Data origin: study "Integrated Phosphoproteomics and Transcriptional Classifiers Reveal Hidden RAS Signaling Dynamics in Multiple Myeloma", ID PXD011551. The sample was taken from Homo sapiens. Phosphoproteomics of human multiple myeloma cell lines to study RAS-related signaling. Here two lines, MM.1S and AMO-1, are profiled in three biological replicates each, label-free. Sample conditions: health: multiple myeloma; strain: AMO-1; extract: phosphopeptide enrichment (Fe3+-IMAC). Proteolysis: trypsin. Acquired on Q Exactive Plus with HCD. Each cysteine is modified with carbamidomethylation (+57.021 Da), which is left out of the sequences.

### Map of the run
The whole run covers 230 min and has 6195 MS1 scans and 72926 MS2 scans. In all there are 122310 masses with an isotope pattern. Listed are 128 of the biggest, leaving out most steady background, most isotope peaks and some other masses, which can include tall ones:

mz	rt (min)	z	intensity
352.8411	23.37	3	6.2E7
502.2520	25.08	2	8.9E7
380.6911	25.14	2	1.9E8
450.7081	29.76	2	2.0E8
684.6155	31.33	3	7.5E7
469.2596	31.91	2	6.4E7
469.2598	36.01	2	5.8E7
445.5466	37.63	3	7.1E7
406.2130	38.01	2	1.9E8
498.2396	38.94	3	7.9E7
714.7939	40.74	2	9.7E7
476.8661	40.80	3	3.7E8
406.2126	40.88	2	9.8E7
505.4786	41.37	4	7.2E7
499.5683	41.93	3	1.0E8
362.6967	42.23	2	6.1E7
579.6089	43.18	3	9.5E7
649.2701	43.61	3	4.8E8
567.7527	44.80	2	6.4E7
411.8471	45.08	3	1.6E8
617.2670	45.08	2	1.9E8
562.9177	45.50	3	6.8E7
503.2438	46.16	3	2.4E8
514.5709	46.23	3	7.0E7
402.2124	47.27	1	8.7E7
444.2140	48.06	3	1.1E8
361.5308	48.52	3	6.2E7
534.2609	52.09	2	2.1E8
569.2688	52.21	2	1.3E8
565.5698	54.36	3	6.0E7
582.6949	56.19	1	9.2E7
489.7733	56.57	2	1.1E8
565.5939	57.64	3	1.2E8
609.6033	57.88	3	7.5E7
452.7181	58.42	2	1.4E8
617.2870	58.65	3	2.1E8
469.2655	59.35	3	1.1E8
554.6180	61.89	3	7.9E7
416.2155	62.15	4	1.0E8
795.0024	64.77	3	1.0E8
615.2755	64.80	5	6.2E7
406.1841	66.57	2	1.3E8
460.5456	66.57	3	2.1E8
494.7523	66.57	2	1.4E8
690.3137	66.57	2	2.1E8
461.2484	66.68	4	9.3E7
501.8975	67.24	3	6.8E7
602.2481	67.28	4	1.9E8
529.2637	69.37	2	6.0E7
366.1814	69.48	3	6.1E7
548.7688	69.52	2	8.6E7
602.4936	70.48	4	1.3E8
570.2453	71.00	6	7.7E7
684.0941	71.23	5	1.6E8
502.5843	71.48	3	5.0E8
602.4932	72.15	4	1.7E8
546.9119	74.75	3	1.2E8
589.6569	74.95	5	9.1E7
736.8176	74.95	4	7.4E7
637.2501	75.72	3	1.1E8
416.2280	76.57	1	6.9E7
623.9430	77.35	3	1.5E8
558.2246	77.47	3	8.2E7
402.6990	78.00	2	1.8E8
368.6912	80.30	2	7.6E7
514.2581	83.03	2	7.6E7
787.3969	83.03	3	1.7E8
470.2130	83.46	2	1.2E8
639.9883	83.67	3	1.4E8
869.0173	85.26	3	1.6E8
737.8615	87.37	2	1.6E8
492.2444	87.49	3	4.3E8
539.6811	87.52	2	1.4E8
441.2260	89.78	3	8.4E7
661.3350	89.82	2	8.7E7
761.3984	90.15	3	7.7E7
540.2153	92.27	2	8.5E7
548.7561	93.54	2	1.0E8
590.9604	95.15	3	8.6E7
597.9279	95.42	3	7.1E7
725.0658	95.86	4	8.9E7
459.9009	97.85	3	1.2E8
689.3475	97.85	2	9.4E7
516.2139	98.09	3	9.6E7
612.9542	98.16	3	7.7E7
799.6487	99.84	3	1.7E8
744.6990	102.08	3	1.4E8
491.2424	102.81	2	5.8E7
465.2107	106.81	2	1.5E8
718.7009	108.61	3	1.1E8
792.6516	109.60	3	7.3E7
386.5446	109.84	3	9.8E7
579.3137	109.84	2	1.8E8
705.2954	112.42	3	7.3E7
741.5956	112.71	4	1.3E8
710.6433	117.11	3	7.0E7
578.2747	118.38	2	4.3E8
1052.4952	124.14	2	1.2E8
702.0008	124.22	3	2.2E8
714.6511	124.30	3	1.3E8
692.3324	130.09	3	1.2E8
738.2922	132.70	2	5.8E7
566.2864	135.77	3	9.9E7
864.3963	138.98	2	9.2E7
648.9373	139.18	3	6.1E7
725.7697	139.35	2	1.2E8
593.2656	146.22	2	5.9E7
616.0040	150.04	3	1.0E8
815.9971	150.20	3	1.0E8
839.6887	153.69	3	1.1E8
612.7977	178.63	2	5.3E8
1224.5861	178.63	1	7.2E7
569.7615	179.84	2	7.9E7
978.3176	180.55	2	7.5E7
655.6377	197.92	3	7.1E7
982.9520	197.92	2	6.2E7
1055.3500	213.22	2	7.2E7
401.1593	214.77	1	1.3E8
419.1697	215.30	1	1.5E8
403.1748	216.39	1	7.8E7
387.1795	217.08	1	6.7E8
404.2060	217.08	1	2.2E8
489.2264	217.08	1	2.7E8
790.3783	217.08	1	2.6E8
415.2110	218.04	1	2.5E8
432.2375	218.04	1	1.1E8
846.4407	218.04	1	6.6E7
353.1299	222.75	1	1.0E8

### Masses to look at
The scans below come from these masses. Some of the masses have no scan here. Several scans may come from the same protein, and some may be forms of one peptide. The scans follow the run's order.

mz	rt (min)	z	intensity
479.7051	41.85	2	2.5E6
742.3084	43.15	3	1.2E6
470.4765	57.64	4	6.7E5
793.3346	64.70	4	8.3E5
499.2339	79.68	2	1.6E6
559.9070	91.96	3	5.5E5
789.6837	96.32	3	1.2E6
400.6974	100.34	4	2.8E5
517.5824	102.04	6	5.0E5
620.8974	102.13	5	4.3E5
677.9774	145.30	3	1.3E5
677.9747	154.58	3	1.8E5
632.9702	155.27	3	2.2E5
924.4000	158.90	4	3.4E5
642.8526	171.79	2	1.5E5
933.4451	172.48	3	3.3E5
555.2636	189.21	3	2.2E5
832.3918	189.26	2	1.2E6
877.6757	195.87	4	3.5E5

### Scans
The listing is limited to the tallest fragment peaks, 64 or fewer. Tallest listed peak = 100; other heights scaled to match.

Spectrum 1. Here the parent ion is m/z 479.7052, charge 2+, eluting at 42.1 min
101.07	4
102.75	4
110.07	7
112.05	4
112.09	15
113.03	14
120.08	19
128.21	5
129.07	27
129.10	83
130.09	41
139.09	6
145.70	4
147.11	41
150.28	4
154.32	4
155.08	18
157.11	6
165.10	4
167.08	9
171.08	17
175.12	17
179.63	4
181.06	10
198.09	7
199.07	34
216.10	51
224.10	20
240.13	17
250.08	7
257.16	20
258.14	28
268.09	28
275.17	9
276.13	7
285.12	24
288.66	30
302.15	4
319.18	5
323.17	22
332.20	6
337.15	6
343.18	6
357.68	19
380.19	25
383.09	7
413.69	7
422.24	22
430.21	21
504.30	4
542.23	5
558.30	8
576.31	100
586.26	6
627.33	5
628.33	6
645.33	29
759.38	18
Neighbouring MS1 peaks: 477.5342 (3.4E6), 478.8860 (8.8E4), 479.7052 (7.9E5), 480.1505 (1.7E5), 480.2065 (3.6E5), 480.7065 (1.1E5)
Possible identities:
- TNS[Phospho]PGFQK	almost certain, 99%
From: RNA-binding protein 26 (RBM26, Q5T8P6)
Fragment ions: 101.07 = imm(Q), 120.08 = imm(F), 129.10 = y1-H2O, 130.09 = y1-NH3, 147.11 = y1, 155.08 = internal PG, 198.09 = b2-H2O, 199.07 = b2-NH3, 216.10 = b2, 240.13 = y4^2+, 257.16 = y2-H2O, 258.14 = y2-NH3, 275.17 = y2, 276.13 = internal FQ, 285.12 = b3-H3PO4, 288.66 = y5^2+, 302.15 = internal PGF, 323.17 = y6-H3PO4^2+, 380.19 = y7-H3PO4^2+, 383.09 = b3, 422.24 = y3, 430.21 = internal PGFQ, 576.31 = y5, 586.26 = b6-H3PO4, 645.33 = y6-H3PO4, 759.38 = y7-H3PO4

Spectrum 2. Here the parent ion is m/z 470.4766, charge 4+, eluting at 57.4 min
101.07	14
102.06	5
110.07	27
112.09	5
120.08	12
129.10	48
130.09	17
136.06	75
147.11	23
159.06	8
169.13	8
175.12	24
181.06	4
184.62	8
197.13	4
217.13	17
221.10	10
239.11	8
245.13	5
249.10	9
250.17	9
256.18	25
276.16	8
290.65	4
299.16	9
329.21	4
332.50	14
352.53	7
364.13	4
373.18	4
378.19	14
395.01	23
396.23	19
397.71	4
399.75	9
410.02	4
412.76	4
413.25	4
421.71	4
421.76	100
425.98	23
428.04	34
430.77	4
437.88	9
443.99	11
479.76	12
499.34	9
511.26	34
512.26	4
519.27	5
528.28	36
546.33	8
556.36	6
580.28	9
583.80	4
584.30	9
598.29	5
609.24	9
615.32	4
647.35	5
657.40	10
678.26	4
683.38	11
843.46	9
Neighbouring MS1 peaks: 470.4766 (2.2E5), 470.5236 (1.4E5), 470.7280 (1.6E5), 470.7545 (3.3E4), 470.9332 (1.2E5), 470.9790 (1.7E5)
Possible identities:
- RVS[Phospho]ADSQPFQHGDKVK	almost certain, 99%
From: E3 ubiquitin-protein ligase MIB2 (MIB2, Q96AX9)
Fragment ions: 101.07 = imm(Q), 110.07 = imm(H), 112.09 = imm(R-NH3), 120.08 = b2-NH3^2+, 129.10 = y1-H2O, 130.09 = y1-NH3, 147.11 = y1, 256.18 = b2, 352.53 = y9^3+, 373.18 = internal QPF, 396.23 = b4-H3PO4, 397.71 = y7-NH3^2+, 479.76 = y8^2+, 511.26 = b5-H3PO4, 519.27 = y9-H2O^2+, 528.28 = y9^2+, 546.33 = y5, 583.80 = y10-NH3^2+, 598.29 = b6-H3PO4, 609.24 = b5, 678.26 = b6-H2O, 683.38 = y6

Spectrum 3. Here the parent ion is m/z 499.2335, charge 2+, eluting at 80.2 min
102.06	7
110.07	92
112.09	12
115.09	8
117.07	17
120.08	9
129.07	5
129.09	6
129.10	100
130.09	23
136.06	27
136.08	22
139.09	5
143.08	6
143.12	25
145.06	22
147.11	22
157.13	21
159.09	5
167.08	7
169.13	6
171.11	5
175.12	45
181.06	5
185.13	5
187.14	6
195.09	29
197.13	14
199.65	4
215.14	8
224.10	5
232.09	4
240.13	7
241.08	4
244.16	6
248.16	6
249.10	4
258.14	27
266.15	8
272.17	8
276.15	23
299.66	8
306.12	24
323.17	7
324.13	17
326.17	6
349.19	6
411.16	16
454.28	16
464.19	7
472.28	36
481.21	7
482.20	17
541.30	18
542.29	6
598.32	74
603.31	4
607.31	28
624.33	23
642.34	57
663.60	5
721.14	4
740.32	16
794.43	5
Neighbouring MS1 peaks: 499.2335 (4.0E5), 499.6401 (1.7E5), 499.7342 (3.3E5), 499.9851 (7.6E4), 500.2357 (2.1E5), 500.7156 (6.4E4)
Possible identities:
- SGITS[Phospho]PVEK	almost certain, 98%
From: Histone-lysine N-methyltransferase 2D (KMT2D, O14686)
Fragment ions: 102.06 = imm(E), 117.07 = a2, 129.10 = y1-H2O, 130.09 = y1-NH3, 145.06 = b2, 147.11 = y1, 240.13 = b3-H2O, 258.14 = b3, 276.15 = y2, 326.17 = internal PVE, 472.28 = y4, 541.30 = y5-H3PO4, 624.33 = b7-H3PO4, 642.34 = y6-H3PO4, 740.32 = y6

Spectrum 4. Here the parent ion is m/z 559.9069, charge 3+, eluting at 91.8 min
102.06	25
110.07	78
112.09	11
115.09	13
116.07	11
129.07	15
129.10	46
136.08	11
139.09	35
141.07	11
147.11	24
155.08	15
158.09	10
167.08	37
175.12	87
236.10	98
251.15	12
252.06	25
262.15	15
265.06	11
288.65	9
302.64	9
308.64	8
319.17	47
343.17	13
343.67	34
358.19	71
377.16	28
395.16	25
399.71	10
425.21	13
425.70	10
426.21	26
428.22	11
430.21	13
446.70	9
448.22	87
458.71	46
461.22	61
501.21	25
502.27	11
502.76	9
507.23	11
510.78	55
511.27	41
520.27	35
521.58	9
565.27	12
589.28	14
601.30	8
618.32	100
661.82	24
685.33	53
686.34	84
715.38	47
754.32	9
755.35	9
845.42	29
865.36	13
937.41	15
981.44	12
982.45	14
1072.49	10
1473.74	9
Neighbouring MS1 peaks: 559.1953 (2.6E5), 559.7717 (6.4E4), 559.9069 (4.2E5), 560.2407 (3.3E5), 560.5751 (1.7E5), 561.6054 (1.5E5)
Possible identities:
- EQHLGCGT[Phospho]PGLEGSR	almost certain, 99%
From: Histone-lysine N-methyltransferase 2D (KMT2D, O14686)
Fragment ions: 102.06 = a1, 110.07 = imm(H), 112.09 = imm(R-NH3), 155.08 = internal PG, 158.09 = y1-NH3, 175.12 = y1, 251.15 = internal HL, 262.15 = y2, 319.17 = y3, 358.19 = y7^2+, 377.16 = b3-H2O, 395.16 = b3, 399.71 = y8-H3PO4^2+, 428.22 = y9-H3PO4^2+, 430.21 = y4-H2O, 448.22 = y4, 565.27 = b5, 601.30 = y6-NH3, 618.32 = y6, 661.82 = y13-H3PO4^2+, 715.38 = y7, 865.36 = b8-H3PO4, 1072.49 = y11-H3PO4

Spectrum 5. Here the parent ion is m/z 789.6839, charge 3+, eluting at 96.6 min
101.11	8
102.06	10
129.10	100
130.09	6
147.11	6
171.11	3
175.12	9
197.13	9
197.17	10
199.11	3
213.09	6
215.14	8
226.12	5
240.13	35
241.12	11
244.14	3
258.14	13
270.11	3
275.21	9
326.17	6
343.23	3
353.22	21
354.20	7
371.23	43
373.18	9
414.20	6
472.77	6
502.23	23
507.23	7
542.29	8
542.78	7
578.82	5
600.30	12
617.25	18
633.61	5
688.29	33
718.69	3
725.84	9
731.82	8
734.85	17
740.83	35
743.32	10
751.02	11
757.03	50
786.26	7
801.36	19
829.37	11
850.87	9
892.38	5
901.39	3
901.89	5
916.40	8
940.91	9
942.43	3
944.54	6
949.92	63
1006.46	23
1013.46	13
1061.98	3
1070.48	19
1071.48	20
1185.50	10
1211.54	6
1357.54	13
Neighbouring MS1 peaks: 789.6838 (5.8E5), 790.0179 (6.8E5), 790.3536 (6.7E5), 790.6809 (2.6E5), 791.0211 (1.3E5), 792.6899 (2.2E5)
Possible identities:
- KELPTSQKGDDGPDIADEES[Phospho]R	almost certain, 99%
From: Histone-lysine N-methyltransferase 2D (KMT2D, O14686)
Fragment ions: 101.11 = a1, 102.06 = imm(E), 171.11 = internal PT-CO, 175.12 = y1, 199.11 = internal PT, 213.09 = internal PD, 240.13 = b2-H2O, 241.12 = b2-NH3, 244.14 = y2-H3PO4, 258.14 = b2, 270.11 = internal DGP, 326.17 = internal PDI, 343.23 = a3, 353.22 = b3-H2O, 354.20 = b3-NH3, 371.23 = b3, 373.18 = y3-H3PO4, 414.20 = internal PTSQ, 502.23 = y4-H3PO4, 507.23 = y9-H3PO4^2+, 542.29 = internal PTSQK, 542.78 = b10^2+, 600.30 = b11^2+, 617.25 = y5-H3PO4, 688.29 = y6-H3PO4, 725.84 = b14-H2O^2+, 734.85 = b14^2+, 743.32 = y14-H3PO4^2+, 757.03 = precursor-H3PO4^3+, 786.26 = y6, 801.36 = y7-H3PO4, 850.87 = y16-H3PO4^2+, 901.39 = y17-H3PO4^2+, 901.89 = y17-H3PO4^2+ isotope, 916.40 = y8-H3PO4, 949.92 = y18-H3PO4^2+, 1006.46 = y19-H3PO4^2+, 1013.46 = b19^2+, 1070.48 = y10-H3PO4, 1071.48 = y10-H3PO4 isotope, 1185.50 = y11-H3PO4, 1357.54 = y13-H3PO4

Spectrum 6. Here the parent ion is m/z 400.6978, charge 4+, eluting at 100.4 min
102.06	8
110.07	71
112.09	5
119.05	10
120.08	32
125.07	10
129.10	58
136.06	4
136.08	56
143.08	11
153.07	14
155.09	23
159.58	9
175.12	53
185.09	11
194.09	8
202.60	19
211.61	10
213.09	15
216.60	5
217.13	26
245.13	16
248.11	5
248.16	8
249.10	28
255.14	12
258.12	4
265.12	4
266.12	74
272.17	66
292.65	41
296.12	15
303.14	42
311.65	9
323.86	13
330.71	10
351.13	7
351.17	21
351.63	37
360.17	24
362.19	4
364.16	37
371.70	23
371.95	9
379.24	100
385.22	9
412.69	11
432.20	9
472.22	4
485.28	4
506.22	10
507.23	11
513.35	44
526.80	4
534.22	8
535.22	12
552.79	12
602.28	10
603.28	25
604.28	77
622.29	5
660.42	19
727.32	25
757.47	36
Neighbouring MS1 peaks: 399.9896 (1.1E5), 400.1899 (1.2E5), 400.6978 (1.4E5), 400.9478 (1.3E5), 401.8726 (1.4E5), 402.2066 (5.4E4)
Possible identities:
- HQPST[Phospho]PDPFLKPR	highly likely, 85%
- HQPS[Phospho]TPDPFLKPR	less likely, 10%
Too few site-determining ions to place the modification firmly.
From: Histone-lysine N-methyltransferase 2D (KMT2D, O14686)
Fragment ions, taking the likeliest candidate: 110.07 = imm(H), 112.09 = imm(R-NH3), 120.08 = imm(F), 175.12 = y1, 185.09 = internal PS, 213.09 = internal PD, 216.60 = b4-H2O^2+, 217.13 = internal PF-CO, 245.13 = internal PF, 248.11 = b2-H2O, 249.10 = b2-NH3, 255.14 = y2-NH3, 266.12 = b2, 272.17 = y2, 323.86 = y8^3+, 330.71 = y5^2+, 379.24 = y6^2+, 432.20 = b4-H2O, 485.28 = y8^2+, 513.35 = y4, 526.80 = y9-H3PO4^2+, 660.42 = y5, 757.47 = y6

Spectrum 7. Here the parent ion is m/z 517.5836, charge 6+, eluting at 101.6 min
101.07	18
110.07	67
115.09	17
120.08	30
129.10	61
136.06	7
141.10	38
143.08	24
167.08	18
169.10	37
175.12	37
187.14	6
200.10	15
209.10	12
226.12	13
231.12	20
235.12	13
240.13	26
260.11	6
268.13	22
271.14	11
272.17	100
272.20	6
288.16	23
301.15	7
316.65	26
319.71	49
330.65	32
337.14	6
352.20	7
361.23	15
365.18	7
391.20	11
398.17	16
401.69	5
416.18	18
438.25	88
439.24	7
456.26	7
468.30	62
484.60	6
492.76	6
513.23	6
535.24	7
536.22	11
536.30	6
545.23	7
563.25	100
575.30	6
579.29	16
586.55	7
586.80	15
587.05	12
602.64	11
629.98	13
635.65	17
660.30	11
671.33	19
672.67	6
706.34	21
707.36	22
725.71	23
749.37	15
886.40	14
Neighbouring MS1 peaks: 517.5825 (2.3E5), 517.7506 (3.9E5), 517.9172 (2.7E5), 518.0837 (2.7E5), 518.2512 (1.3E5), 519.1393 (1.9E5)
Possible identities:
- GDKDFPPAAAQVAHQKPHASMDKHPS[Phospho]PR	highly likely, 90%
From: Death-associated protein 1 (DAP, P51397)
Fragment ions: 101.07 = imm(Q), 110.07 = imm(H), 115.09 = internal AA-CO, 120.08 = imm(F), 141.10 = internal PA-CO, 143.08 = internal AA, 169.10 = internal PA, 175.12 = y1, 200.10 = internal AQ, 209.10 = internal AH, 235.12 = internal PH, 240.13 = internal PAA, 271.14 = internal AAQ, 272.17 = y2, 288.16 = y5-H3PO4^2+, 301.15 = b3, 330.65 = b6^2+, 337.14 = y5^2+, 352.20 = y6-H3PO4^2+, 391.20 = internal KDF, 398.17 = b4-H2O, 416.18 = b4, 438.25 = y4-H3PO4, 536.22 = y4, 545.23 = b5-H2O, 563.25 = b5, 575.30 = y5-H3PO4, 660.30 = b6, 671.33 = y12-H3PO4^2+

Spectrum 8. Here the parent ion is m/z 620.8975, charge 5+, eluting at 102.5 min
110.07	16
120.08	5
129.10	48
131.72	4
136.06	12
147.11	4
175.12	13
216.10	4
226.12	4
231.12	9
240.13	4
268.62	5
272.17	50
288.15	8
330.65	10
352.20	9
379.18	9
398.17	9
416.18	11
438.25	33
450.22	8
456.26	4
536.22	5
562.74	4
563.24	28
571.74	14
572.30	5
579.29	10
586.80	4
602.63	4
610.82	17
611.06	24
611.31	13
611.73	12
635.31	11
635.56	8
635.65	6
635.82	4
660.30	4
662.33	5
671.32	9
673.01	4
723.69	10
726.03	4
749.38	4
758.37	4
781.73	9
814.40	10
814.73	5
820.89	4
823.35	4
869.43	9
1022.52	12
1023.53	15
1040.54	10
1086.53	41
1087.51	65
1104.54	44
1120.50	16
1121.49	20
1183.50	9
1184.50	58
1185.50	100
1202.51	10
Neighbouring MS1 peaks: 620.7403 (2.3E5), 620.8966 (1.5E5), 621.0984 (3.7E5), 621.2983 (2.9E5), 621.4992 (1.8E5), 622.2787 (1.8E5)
The same neutral mass as scan 7, in a different charge state. The peaks in common include that scan's b4, b5, b6, b6^2+, y1, y2 and y4.
Possible identities:
- GDKDFPPAAAQVAHQKPHASMDKHPS[Phospho]PR	highly likely, 90%
From: Death-associated protein 1 (DAP, P51397)
Fragment ions: 110.07 = imm(H), 120.08 = imm(F), 175.12 = y1, 240.13 = internal PAA, 268.62 = y4^2+, 272.17 = y2, 288.15 = y5-H3PO4^2+, 330.65 = b6^2+, 352.20 = y6-H3PO4^2+, 379.18 = b7^2+, 398.17 = b4-H2O, 416.18 = b4, 438.25 = y4-H3PO4, 450.22 = b9^2+, 536.22 = y4, 563.24 = b5, 635.31 = y16^3+, 660.30 = b6, 671.32 = y12-H3PO4^2+, 758.37 = y20^3+, 814.40 = y22^3+

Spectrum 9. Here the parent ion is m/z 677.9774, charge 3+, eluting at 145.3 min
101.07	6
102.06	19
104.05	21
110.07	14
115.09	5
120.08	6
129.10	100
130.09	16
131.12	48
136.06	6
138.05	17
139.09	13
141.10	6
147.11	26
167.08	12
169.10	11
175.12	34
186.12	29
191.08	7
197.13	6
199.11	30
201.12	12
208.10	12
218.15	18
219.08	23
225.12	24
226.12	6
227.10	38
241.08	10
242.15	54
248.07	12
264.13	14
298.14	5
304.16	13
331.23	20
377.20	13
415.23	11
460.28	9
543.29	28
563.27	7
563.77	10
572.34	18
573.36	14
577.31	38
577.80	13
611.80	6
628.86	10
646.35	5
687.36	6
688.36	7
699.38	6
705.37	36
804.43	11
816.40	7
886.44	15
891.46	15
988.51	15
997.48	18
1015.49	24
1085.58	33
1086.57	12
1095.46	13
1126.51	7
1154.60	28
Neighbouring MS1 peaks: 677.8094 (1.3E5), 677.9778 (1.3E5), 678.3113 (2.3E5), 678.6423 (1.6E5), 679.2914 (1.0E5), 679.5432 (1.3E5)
Possible identities:
- MSM[Oxidation]TGAGKS[Phospho]PPSVQSLAMR	highly likely, 95%
From: Histone-lysine N-methyltransferase EHMT2 (EHMT2, Q96KQ7)
Fragment ions: 101.07 = imm(Q), 104.05 = imm(M), 175.12 = y1, 191.08 = a2, 219.08 = b2, 377.20 = y3, 543.29 = y10^2+, 577.31 = y5, 577.80 = y11-H3PO4^2+, 687.36 = y6-H2O, 705.37 = y6, 804.43 = y7, 891.46 = y8, 988.51 = y9, 1085.58 = y10, 1154.60 = y11-H3PO4

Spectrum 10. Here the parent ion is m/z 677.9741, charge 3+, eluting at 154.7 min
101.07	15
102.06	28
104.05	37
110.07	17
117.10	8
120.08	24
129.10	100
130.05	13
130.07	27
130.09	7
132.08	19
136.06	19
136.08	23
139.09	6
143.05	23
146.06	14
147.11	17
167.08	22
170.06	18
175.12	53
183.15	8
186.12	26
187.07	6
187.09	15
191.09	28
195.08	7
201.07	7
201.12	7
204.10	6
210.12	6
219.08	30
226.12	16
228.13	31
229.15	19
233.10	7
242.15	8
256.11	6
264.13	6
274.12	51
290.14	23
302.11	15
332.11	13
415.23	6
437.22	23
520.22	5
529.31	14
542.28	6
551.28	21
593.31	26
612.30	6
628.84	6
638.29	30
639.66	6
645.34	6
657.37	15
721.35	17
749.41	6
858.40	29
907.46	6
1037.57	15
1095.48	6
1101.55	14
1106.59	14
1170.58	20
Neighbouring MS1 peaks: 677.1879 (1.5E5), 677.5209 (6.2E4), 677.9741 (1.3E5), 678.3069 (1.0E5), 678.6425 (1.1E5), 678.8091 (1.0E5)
Possible identities:
- MSMTGAGKS[Phospho]PPSVQSLAM[Oxidation]R	more likely than not, 80%
- another sequence or form	less likely, 20%
From: Histone-lysine N-methyltransferase EHMT2 (EHMT2, Q96KQ7), if the peptide is right
Fragment ions: 101.07 = imm(Q), 104.05 = imm(M), 175.12 = y1, 191.09 = a2, 201.07 = b2-H2O, 219.08 = b2, 332.11 = b3-H2O, 529.31 = y5-CH4SO, 542.28 = y10-H2O^2+, 593.31 = y5, 657.37 = y6-CH4SO, 907.46 = y8, 1101.55 = y10, 1170.58 = y11-H3PO4

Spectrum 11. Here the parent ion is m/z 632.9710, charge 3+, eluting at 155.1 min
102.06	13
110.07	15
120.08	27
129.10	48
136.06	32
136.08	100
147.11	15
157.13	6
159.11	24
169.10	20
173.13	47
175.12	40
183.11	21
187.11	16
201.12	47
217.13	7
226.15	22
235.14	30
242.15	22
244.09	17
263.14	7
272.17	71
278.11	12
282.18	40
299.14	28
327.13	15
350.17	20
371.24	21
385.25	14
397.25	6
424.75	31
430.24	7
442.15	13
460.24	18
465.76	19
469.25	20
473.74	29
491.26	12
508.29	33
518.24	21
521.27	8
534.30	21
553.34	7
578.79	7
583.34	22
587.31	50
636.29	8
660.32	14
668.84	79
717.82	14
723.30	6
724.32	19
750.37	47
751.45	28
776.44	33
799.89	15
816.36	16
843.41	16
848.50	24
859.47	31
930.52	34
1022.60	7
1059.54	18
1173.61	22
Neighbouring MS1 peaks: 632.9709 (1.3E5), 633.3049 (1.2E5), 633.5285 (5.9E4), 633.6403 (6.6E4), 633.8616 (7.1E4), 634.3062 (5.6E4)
Possible identities:
- ISVYYNEAT[Phospho]GGKYVPR	almost certain, 99%
From: Tubulin beta chain (TUBB, P07437)
Fragment ions: 102.06 = imm(E), 136.08 = imm(Y), 159.11 = internal SV-CO, 169.10 = internal SV-H2O, 173.13 = a2, 175.12 = y1, 183.11 = b2-H2O, 187.11 = internal SV, 201.12 = b2, 235.14 = internal VY-CO, 244.09 = internal NE, 263.14 = internal VY, 272.17 = y2, 278.11 = internal YN, 282.18 = b3-H2O, 299.14 = internal YY-CO, 327.13 = internal YY, 350.17 = internal SVY, 371.24 = y3, 430.24 = y8-H3PO4^2+, 465.76 = y9-H3PO4^2+, 534.30 = y4, 587.31 = y11-H3PO4^2+, 636.29 = y11^2+, 668.84 = y12-H3PO4^2+, 717.82 = y12^2+, 750.37 = y13-H3PO4^2+, 776.44 = y7, 843.41 = y15-H3PO4^2+, 859.47 = y8-H3PO4, 930.52 = y9-H3PO4, 1059.54 = y10-H3PO4, 1173.61 = y11-H3PO4

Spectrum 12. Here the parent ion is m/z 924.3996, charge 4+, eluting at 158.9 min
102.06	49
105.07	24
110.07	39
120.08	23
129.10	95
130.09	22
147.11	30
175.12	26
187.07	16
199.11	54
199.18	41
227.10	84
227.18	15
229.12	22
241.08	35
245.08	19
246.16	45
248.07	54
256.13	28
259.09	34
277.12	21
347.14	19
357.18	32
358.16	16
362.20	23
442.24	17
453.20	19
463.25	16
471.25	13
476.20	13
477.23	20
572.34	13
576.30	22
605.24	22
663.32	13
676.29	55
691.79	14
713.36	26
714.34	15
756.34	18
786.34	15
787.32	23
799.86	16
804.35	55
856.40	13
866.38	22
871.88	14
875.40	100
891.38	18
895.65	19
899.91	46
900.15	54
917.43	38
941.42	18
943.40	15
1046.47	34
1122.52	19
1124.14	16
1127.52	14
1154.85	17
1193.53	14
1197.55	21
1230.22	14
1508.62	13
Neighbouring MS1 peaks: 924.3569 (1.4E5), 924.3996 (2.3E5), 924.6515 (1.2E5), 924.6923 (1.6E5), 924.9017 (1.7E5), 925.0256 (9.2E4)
Possible identities:
- ILDELDKDDSTHESLSQES[Phospho]ESEEDGIHVDSQK	about even, 45%
- ILDELDKDDSTHESLSQESES[Phospho]EEDGIHVDSQK	less likely, 35%
- ILDELDKDDSTHESLS[Phospho]QESESEEDGIHVDSQK	less likely, 10%
Too few site-determining ions to place the modification firmly.
From: RNA polymerase II-associated protein 3 (RPAP3, Q9H6T3)
Fragment ions, taking the likeliest candidate: 102.06 = imm(E), 110.07 = imm(H), 129.10 = y1-H2O, 130.09 = y1-NH3, 147.11 = y1, 199.18 = a2, 227.18 = b2, 357.18 = y6^2+, 358.16 = internal LDE, 362.20 = y3, 442.24 = y8^2+, 471.25 = b4, 477.23 = y4, 576.30 = y5, 713.36 = y6, 756.34 = b13^2+, 799.86 = b14^2+, 856.40 = b15^2+, 899.91 = b16^2+, 943.40 = y17-H3PO4^2+, 1127.52 = y10

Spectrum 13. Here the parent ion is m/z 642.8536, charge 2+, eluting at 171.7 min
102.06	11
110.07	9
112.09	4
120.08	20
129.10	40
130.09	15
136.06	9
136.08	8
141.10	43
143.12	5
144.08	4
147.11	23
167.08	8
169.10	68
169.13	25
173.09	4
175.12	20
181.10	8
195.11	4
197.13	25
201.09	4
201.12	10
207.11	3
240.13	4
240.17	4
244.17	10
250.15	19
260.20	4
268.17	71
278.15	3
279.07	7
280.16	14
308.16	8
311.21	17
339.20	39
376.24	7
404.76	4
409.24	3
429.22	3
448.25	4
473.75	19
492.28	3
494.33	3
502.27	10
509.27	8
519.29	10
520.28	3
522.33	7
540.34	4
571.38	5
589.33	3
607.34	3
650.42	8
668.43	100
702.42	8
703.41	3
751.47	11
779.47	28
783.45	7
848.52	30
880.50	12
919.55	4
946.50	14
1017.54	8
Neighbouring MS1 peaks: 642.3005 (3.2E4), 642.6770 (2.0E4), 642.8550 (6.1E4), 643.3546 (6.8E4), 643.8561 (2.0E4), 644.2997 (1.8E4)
Possible identities:
- APVAPT[Phospho]PPTLIK	almost certain, 99%
From: Histone-lysine N-methyltransferase 2D (KMT2D, O14686)
Fragment ions: 129.10 = y1-H2O, 130.09 = y1-NH3, 141.10 = a2, 147.11 = y1, 169.10 = b2, 169.13 = internal PV-CO, 195.11 = internal PP, 197.13 = internal PV, 240.17 = a3, 250.15 = b3-H2O, 260.20 = y2, 268.17 = b3, 279.07 = internal PT[Phospho], 311.21 = a4, 339.20 = b4, 376.24 = y7-H3PO4^2+, 409.24 = internal PPTL, 473.75 = y8^2+, 509.27 = y9^2+, 519.29 = b6-H3PO4, 522.33 = internal PPTLI, 571.38 = y5, 607.34 = y11^2+, 650.42 = y6-H2O, 668.43 = y6, 751.47 = y7-H3PO4, 848.52 = y8-H3PO4, 946.50 = y8, 1017.54 = y9

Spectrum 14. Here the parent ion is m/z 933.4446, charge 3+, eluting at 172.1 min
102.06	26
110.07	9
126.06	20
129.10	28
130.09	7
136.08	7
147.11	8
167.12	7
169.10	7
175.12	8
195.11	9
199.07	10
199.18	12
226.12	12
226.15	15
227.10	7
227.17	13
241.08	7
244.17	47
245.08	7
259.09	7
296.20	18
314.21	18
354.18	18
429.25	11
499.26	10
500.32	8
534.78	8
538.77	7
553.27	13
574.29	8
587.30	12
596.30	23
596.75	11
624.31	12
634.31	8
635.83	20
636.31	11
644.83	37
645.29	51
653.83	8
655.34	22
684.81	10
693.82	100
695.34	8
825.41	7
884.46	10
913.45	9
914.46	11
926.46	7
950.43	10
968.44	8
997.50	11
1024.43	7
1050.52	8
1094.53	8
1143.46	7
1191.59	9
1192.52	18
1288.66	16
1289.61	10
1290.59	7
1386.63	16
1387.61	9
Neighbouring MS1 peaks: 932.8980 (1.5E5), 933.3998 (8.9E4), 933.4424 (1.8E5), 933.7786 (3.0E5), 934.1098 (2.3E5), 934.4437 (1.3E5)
Possible identities:
- LLSMPGAQGAAAAGSEPPPATTS[Phospho]PEGQPK	more likely than not, 75%
- LLSMPGAQGAAAAGSEPPPATT[Phospho]SPEGQPK	less likely, 10%
- another sequence or form	less likely, 15%
Too few site-determining ions to place the modification firmly.
From: Histone-lysine N-methyltransferase EHMT2 (EHMT2, Q96KQ7)
Fragment ions, taking the likeliest candidate: 102.06 = imm(E), 129.10 = y1-H2O, 130.09 = y1-NH3, 147.11 = y1, 167.12 = internal PP-CO, 169.10 = internal PA, 195.11 = internal PP, 199.18 = a2, 226.12 = internal QP, 226.15 = y2-H2O, 227.10 = internal EP, 227.17 = b2, 244.17 = y2, 296.20 = b3-H2O, 314.21 = b3, 354.18 = internal PGAQ, 429.25 = y4, 499.26 = y10-H3PO4^2+, 596.30 = y12-H3PO4^2+, 644.83 = y13-H3PO4^2+, 645.29 = y12^2+, 655.34 = y6, 684.81 = y13-H2O^2+, 693.82 = y13^2+, 825.41 = y8-H3PO4, 926.46 = y9-H3PO4, 997.50 = b11, 1024.43 = y9, 1094.53 = y11-H3PO4, 1191.59 = y12-H3PO4, 1192.52 = y11, 1288.66 = y13-H3PO4, 1386.63 = y13

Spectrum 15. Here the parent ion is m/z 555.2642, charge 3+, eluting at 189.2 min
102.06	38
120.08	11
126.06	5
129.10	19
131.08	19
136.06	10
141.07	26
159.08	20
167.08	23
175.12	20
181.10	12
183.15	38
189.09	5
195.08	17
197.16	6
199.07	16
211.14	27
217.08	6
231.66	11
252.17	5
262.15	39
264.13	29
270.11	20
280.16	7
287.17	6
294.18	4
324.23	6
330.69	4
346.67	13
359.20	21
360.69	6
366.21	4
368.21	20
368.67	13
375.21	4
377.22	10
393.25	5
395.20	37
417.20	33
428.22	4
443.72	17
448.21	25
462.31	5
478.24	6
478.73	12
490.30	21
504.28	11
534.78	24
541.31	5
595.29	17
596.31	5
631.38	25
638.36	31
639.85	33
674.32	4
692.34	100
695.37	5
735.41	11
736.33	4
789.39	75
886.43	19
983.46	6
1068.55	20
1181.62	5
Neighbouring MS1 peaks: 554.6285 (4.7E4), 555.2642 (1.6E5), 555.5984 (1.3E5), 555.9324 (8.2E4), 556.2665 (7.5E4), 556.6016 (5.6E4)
Possible identities:
- ASEPLLS[Phospho]PPPFGESR	almost certain, 99%
From: Histone-lysine N-methyltransferase 2D (KMT2D, O14686)
Fragment ions: 102.06 = imm(E), 120.08 = imm(F), 131.08 = a2, 141.07 = b2-H2O, 159.08 = b2, 175.12 = y1, 183.15 = internal PL-CO, 189.09 = internal SE-CO, 199.07 = internal SE-H2O, 211.14 = internal PL, 217.08 = internal SE, 262.15 = y2, 270.11 = b3-H2O, 324.23 = internal PLL, 346.67 = y6^2+, 395.20 = y7^2+, 443.72 = y8^2+, 448.21 = y4, 478.24 = y9-H3PO4^2+, 534.78 = y10-H3PO4^2+, 595.29 = y5, 639.85 = y12-H3PO4^2+, 674.32 = y6-H2O, 692.34 = y6, 789.39 = y7, 886.43 = y8, 1068.55 = y10-H3PO4, 1181.62 = y11-H3PO4

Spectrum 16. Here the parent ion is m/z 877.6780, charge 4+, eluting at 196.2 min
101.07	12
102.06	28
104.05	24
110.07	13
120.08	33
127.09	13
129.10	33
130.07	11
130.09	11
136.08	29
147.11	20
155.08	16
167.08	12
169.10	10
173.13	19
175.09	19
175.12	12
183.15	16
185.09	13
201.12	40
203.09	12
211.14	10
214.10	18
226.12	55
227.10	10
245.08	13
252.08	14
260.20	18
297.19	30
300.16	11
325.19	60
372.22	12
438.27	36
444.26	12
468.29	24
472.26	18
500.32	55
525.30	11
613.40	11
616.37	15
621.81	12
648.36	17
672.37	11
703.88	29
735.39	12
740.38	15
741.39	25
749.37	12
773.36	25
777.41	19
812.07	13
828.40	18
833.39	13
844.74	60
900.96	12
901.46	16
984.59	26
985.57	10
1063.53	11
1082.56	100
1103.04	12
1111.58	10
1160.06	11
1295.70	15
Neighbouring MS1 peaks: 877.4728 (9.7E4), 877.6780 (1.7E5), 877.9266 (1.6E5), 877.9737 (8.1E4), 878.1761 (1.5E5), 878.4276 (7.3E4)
Possible identities:
- KEELGASSPSY[Phospho]GPPNLGFVDSPSSGTHLGGLELK	less likely, 30%
- KEELGASS[Phospho]PSYGPPNLGFVDSPSSGTHLGGLELK	less likely, 20%
- KEELGAS[Phospho]SPSYGPPNLGFVDSPSSGTHLGGLELK	less likely, 10%
- another sequence or form	about even, 40%
Too few site-determining ions to place the modification firmly.
From: Histone-lysine N-methyltransferase 2D (KMT2D, O14686), if the peptide is right
Fragment ions, taking the likeliest candidate: 102.06 = imm(E), 110.07 = imm(H), 120.08 = imm(F), 129.10 = y1-H2O, 130.09 = y1-NH3, 136.08 = imm(Y), 147.11 = y1, 185.09 = b3-H2O^2+, 260.20 = y2, 616.37 = y6, 648.36 = y13^2+, 740.38 = y15-H2O^2+, 741.39 = y22^3+, 749.37 = y15^2+, 900.96 = y18^2+, 901.46 = y18^2+ isotope, 1111.58 = y22^2+, 1295.70 = y13

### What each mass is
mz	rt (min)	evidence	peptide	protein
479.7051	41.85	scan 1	TNS[Phospho]PGFQK	RBM26
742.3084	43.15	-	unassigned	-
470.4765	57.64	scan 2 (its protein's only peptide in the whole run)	RVS[Phospho]ADSQPFQHGDKVK	MIB2 (rests on one peptide)
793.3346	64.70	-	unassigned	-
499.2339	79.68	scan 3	SGITS[Phospho]PVEK	KMT2D
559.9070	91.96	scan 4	EQHLGCGT[Phospho]PGLEGSR	KMT2D
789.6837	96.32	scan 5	KELPTSQKGDDGPDIADEES[Phospho]R	KMT2D
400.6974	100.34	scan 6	HQPST[Phospho]PDPFLKPR (site uncertain)	KMT2D
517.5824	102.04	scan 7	GDKDFPPAAAQVAHQKPHASMDKHPS[Phospho]PR	DAP
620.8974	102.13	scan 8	GDKDFPPAAAQVAHQKPHASMDKHPS[Phospho]PR	DAP
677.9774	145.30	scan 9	MSM[Oxidation]TGAGKS[Phospho]PPSVQSLAMR	EHMT2
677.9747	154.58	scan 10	MSMTGAGKS[Phospho]PPSVQSLAM[Oxidation]R (uncertain)	EHMT2, if the peptide is right
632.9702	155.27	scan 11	ISVYYNEAT[Phospho]GGKYVPR	TUBB
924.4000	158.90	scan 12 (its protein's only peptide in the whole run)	ILDELDKDDSTHESLSQES[Phospho]ESEEDGIHVDSQK (site uncertain)	RPAP3 (rests on one peptide)
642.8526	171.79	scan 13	APVAPT[Phospho]PPTLIK	KMT2D
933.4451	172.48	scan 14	LLSMPGAQGAAAAGSEPPPATTS[Phospho]PEGQPK (site uncertain)	EHMT2
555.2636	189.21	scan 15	ASEPLLS[Phospho]PPPFGESR	KMT2D
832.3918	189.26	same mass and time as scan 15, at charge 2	ASEPLLS[Phospho]PPPFGESR	KMT2D
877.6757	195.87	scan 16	KEELGASSPSY[Phospho]GPPNLGFVDSPSSGTHLGGLELK (only a guess)	KMT2D, if the peptide is right

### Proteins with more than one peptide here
- Scans 3, 4, 5, 6, 13 and 15: 6 peptides of Histone-lysine N-methyltransferase 2D (KMT2D, O14686). These scans cover residues 1190-1201, 1815-1835, 1904-1918, 2236-2248, 2268-2282 and 2636-2644 of its 5537 residues. Scan 16 may belong here too.
- Scans 9 and 14: 2 peptides of Histone-lysine N-methyltransferase EHMT2 (EHMT2, Q96KQ7). These scans cover residues 132-179 of its 1210 residues. Scan 10 may belong here too.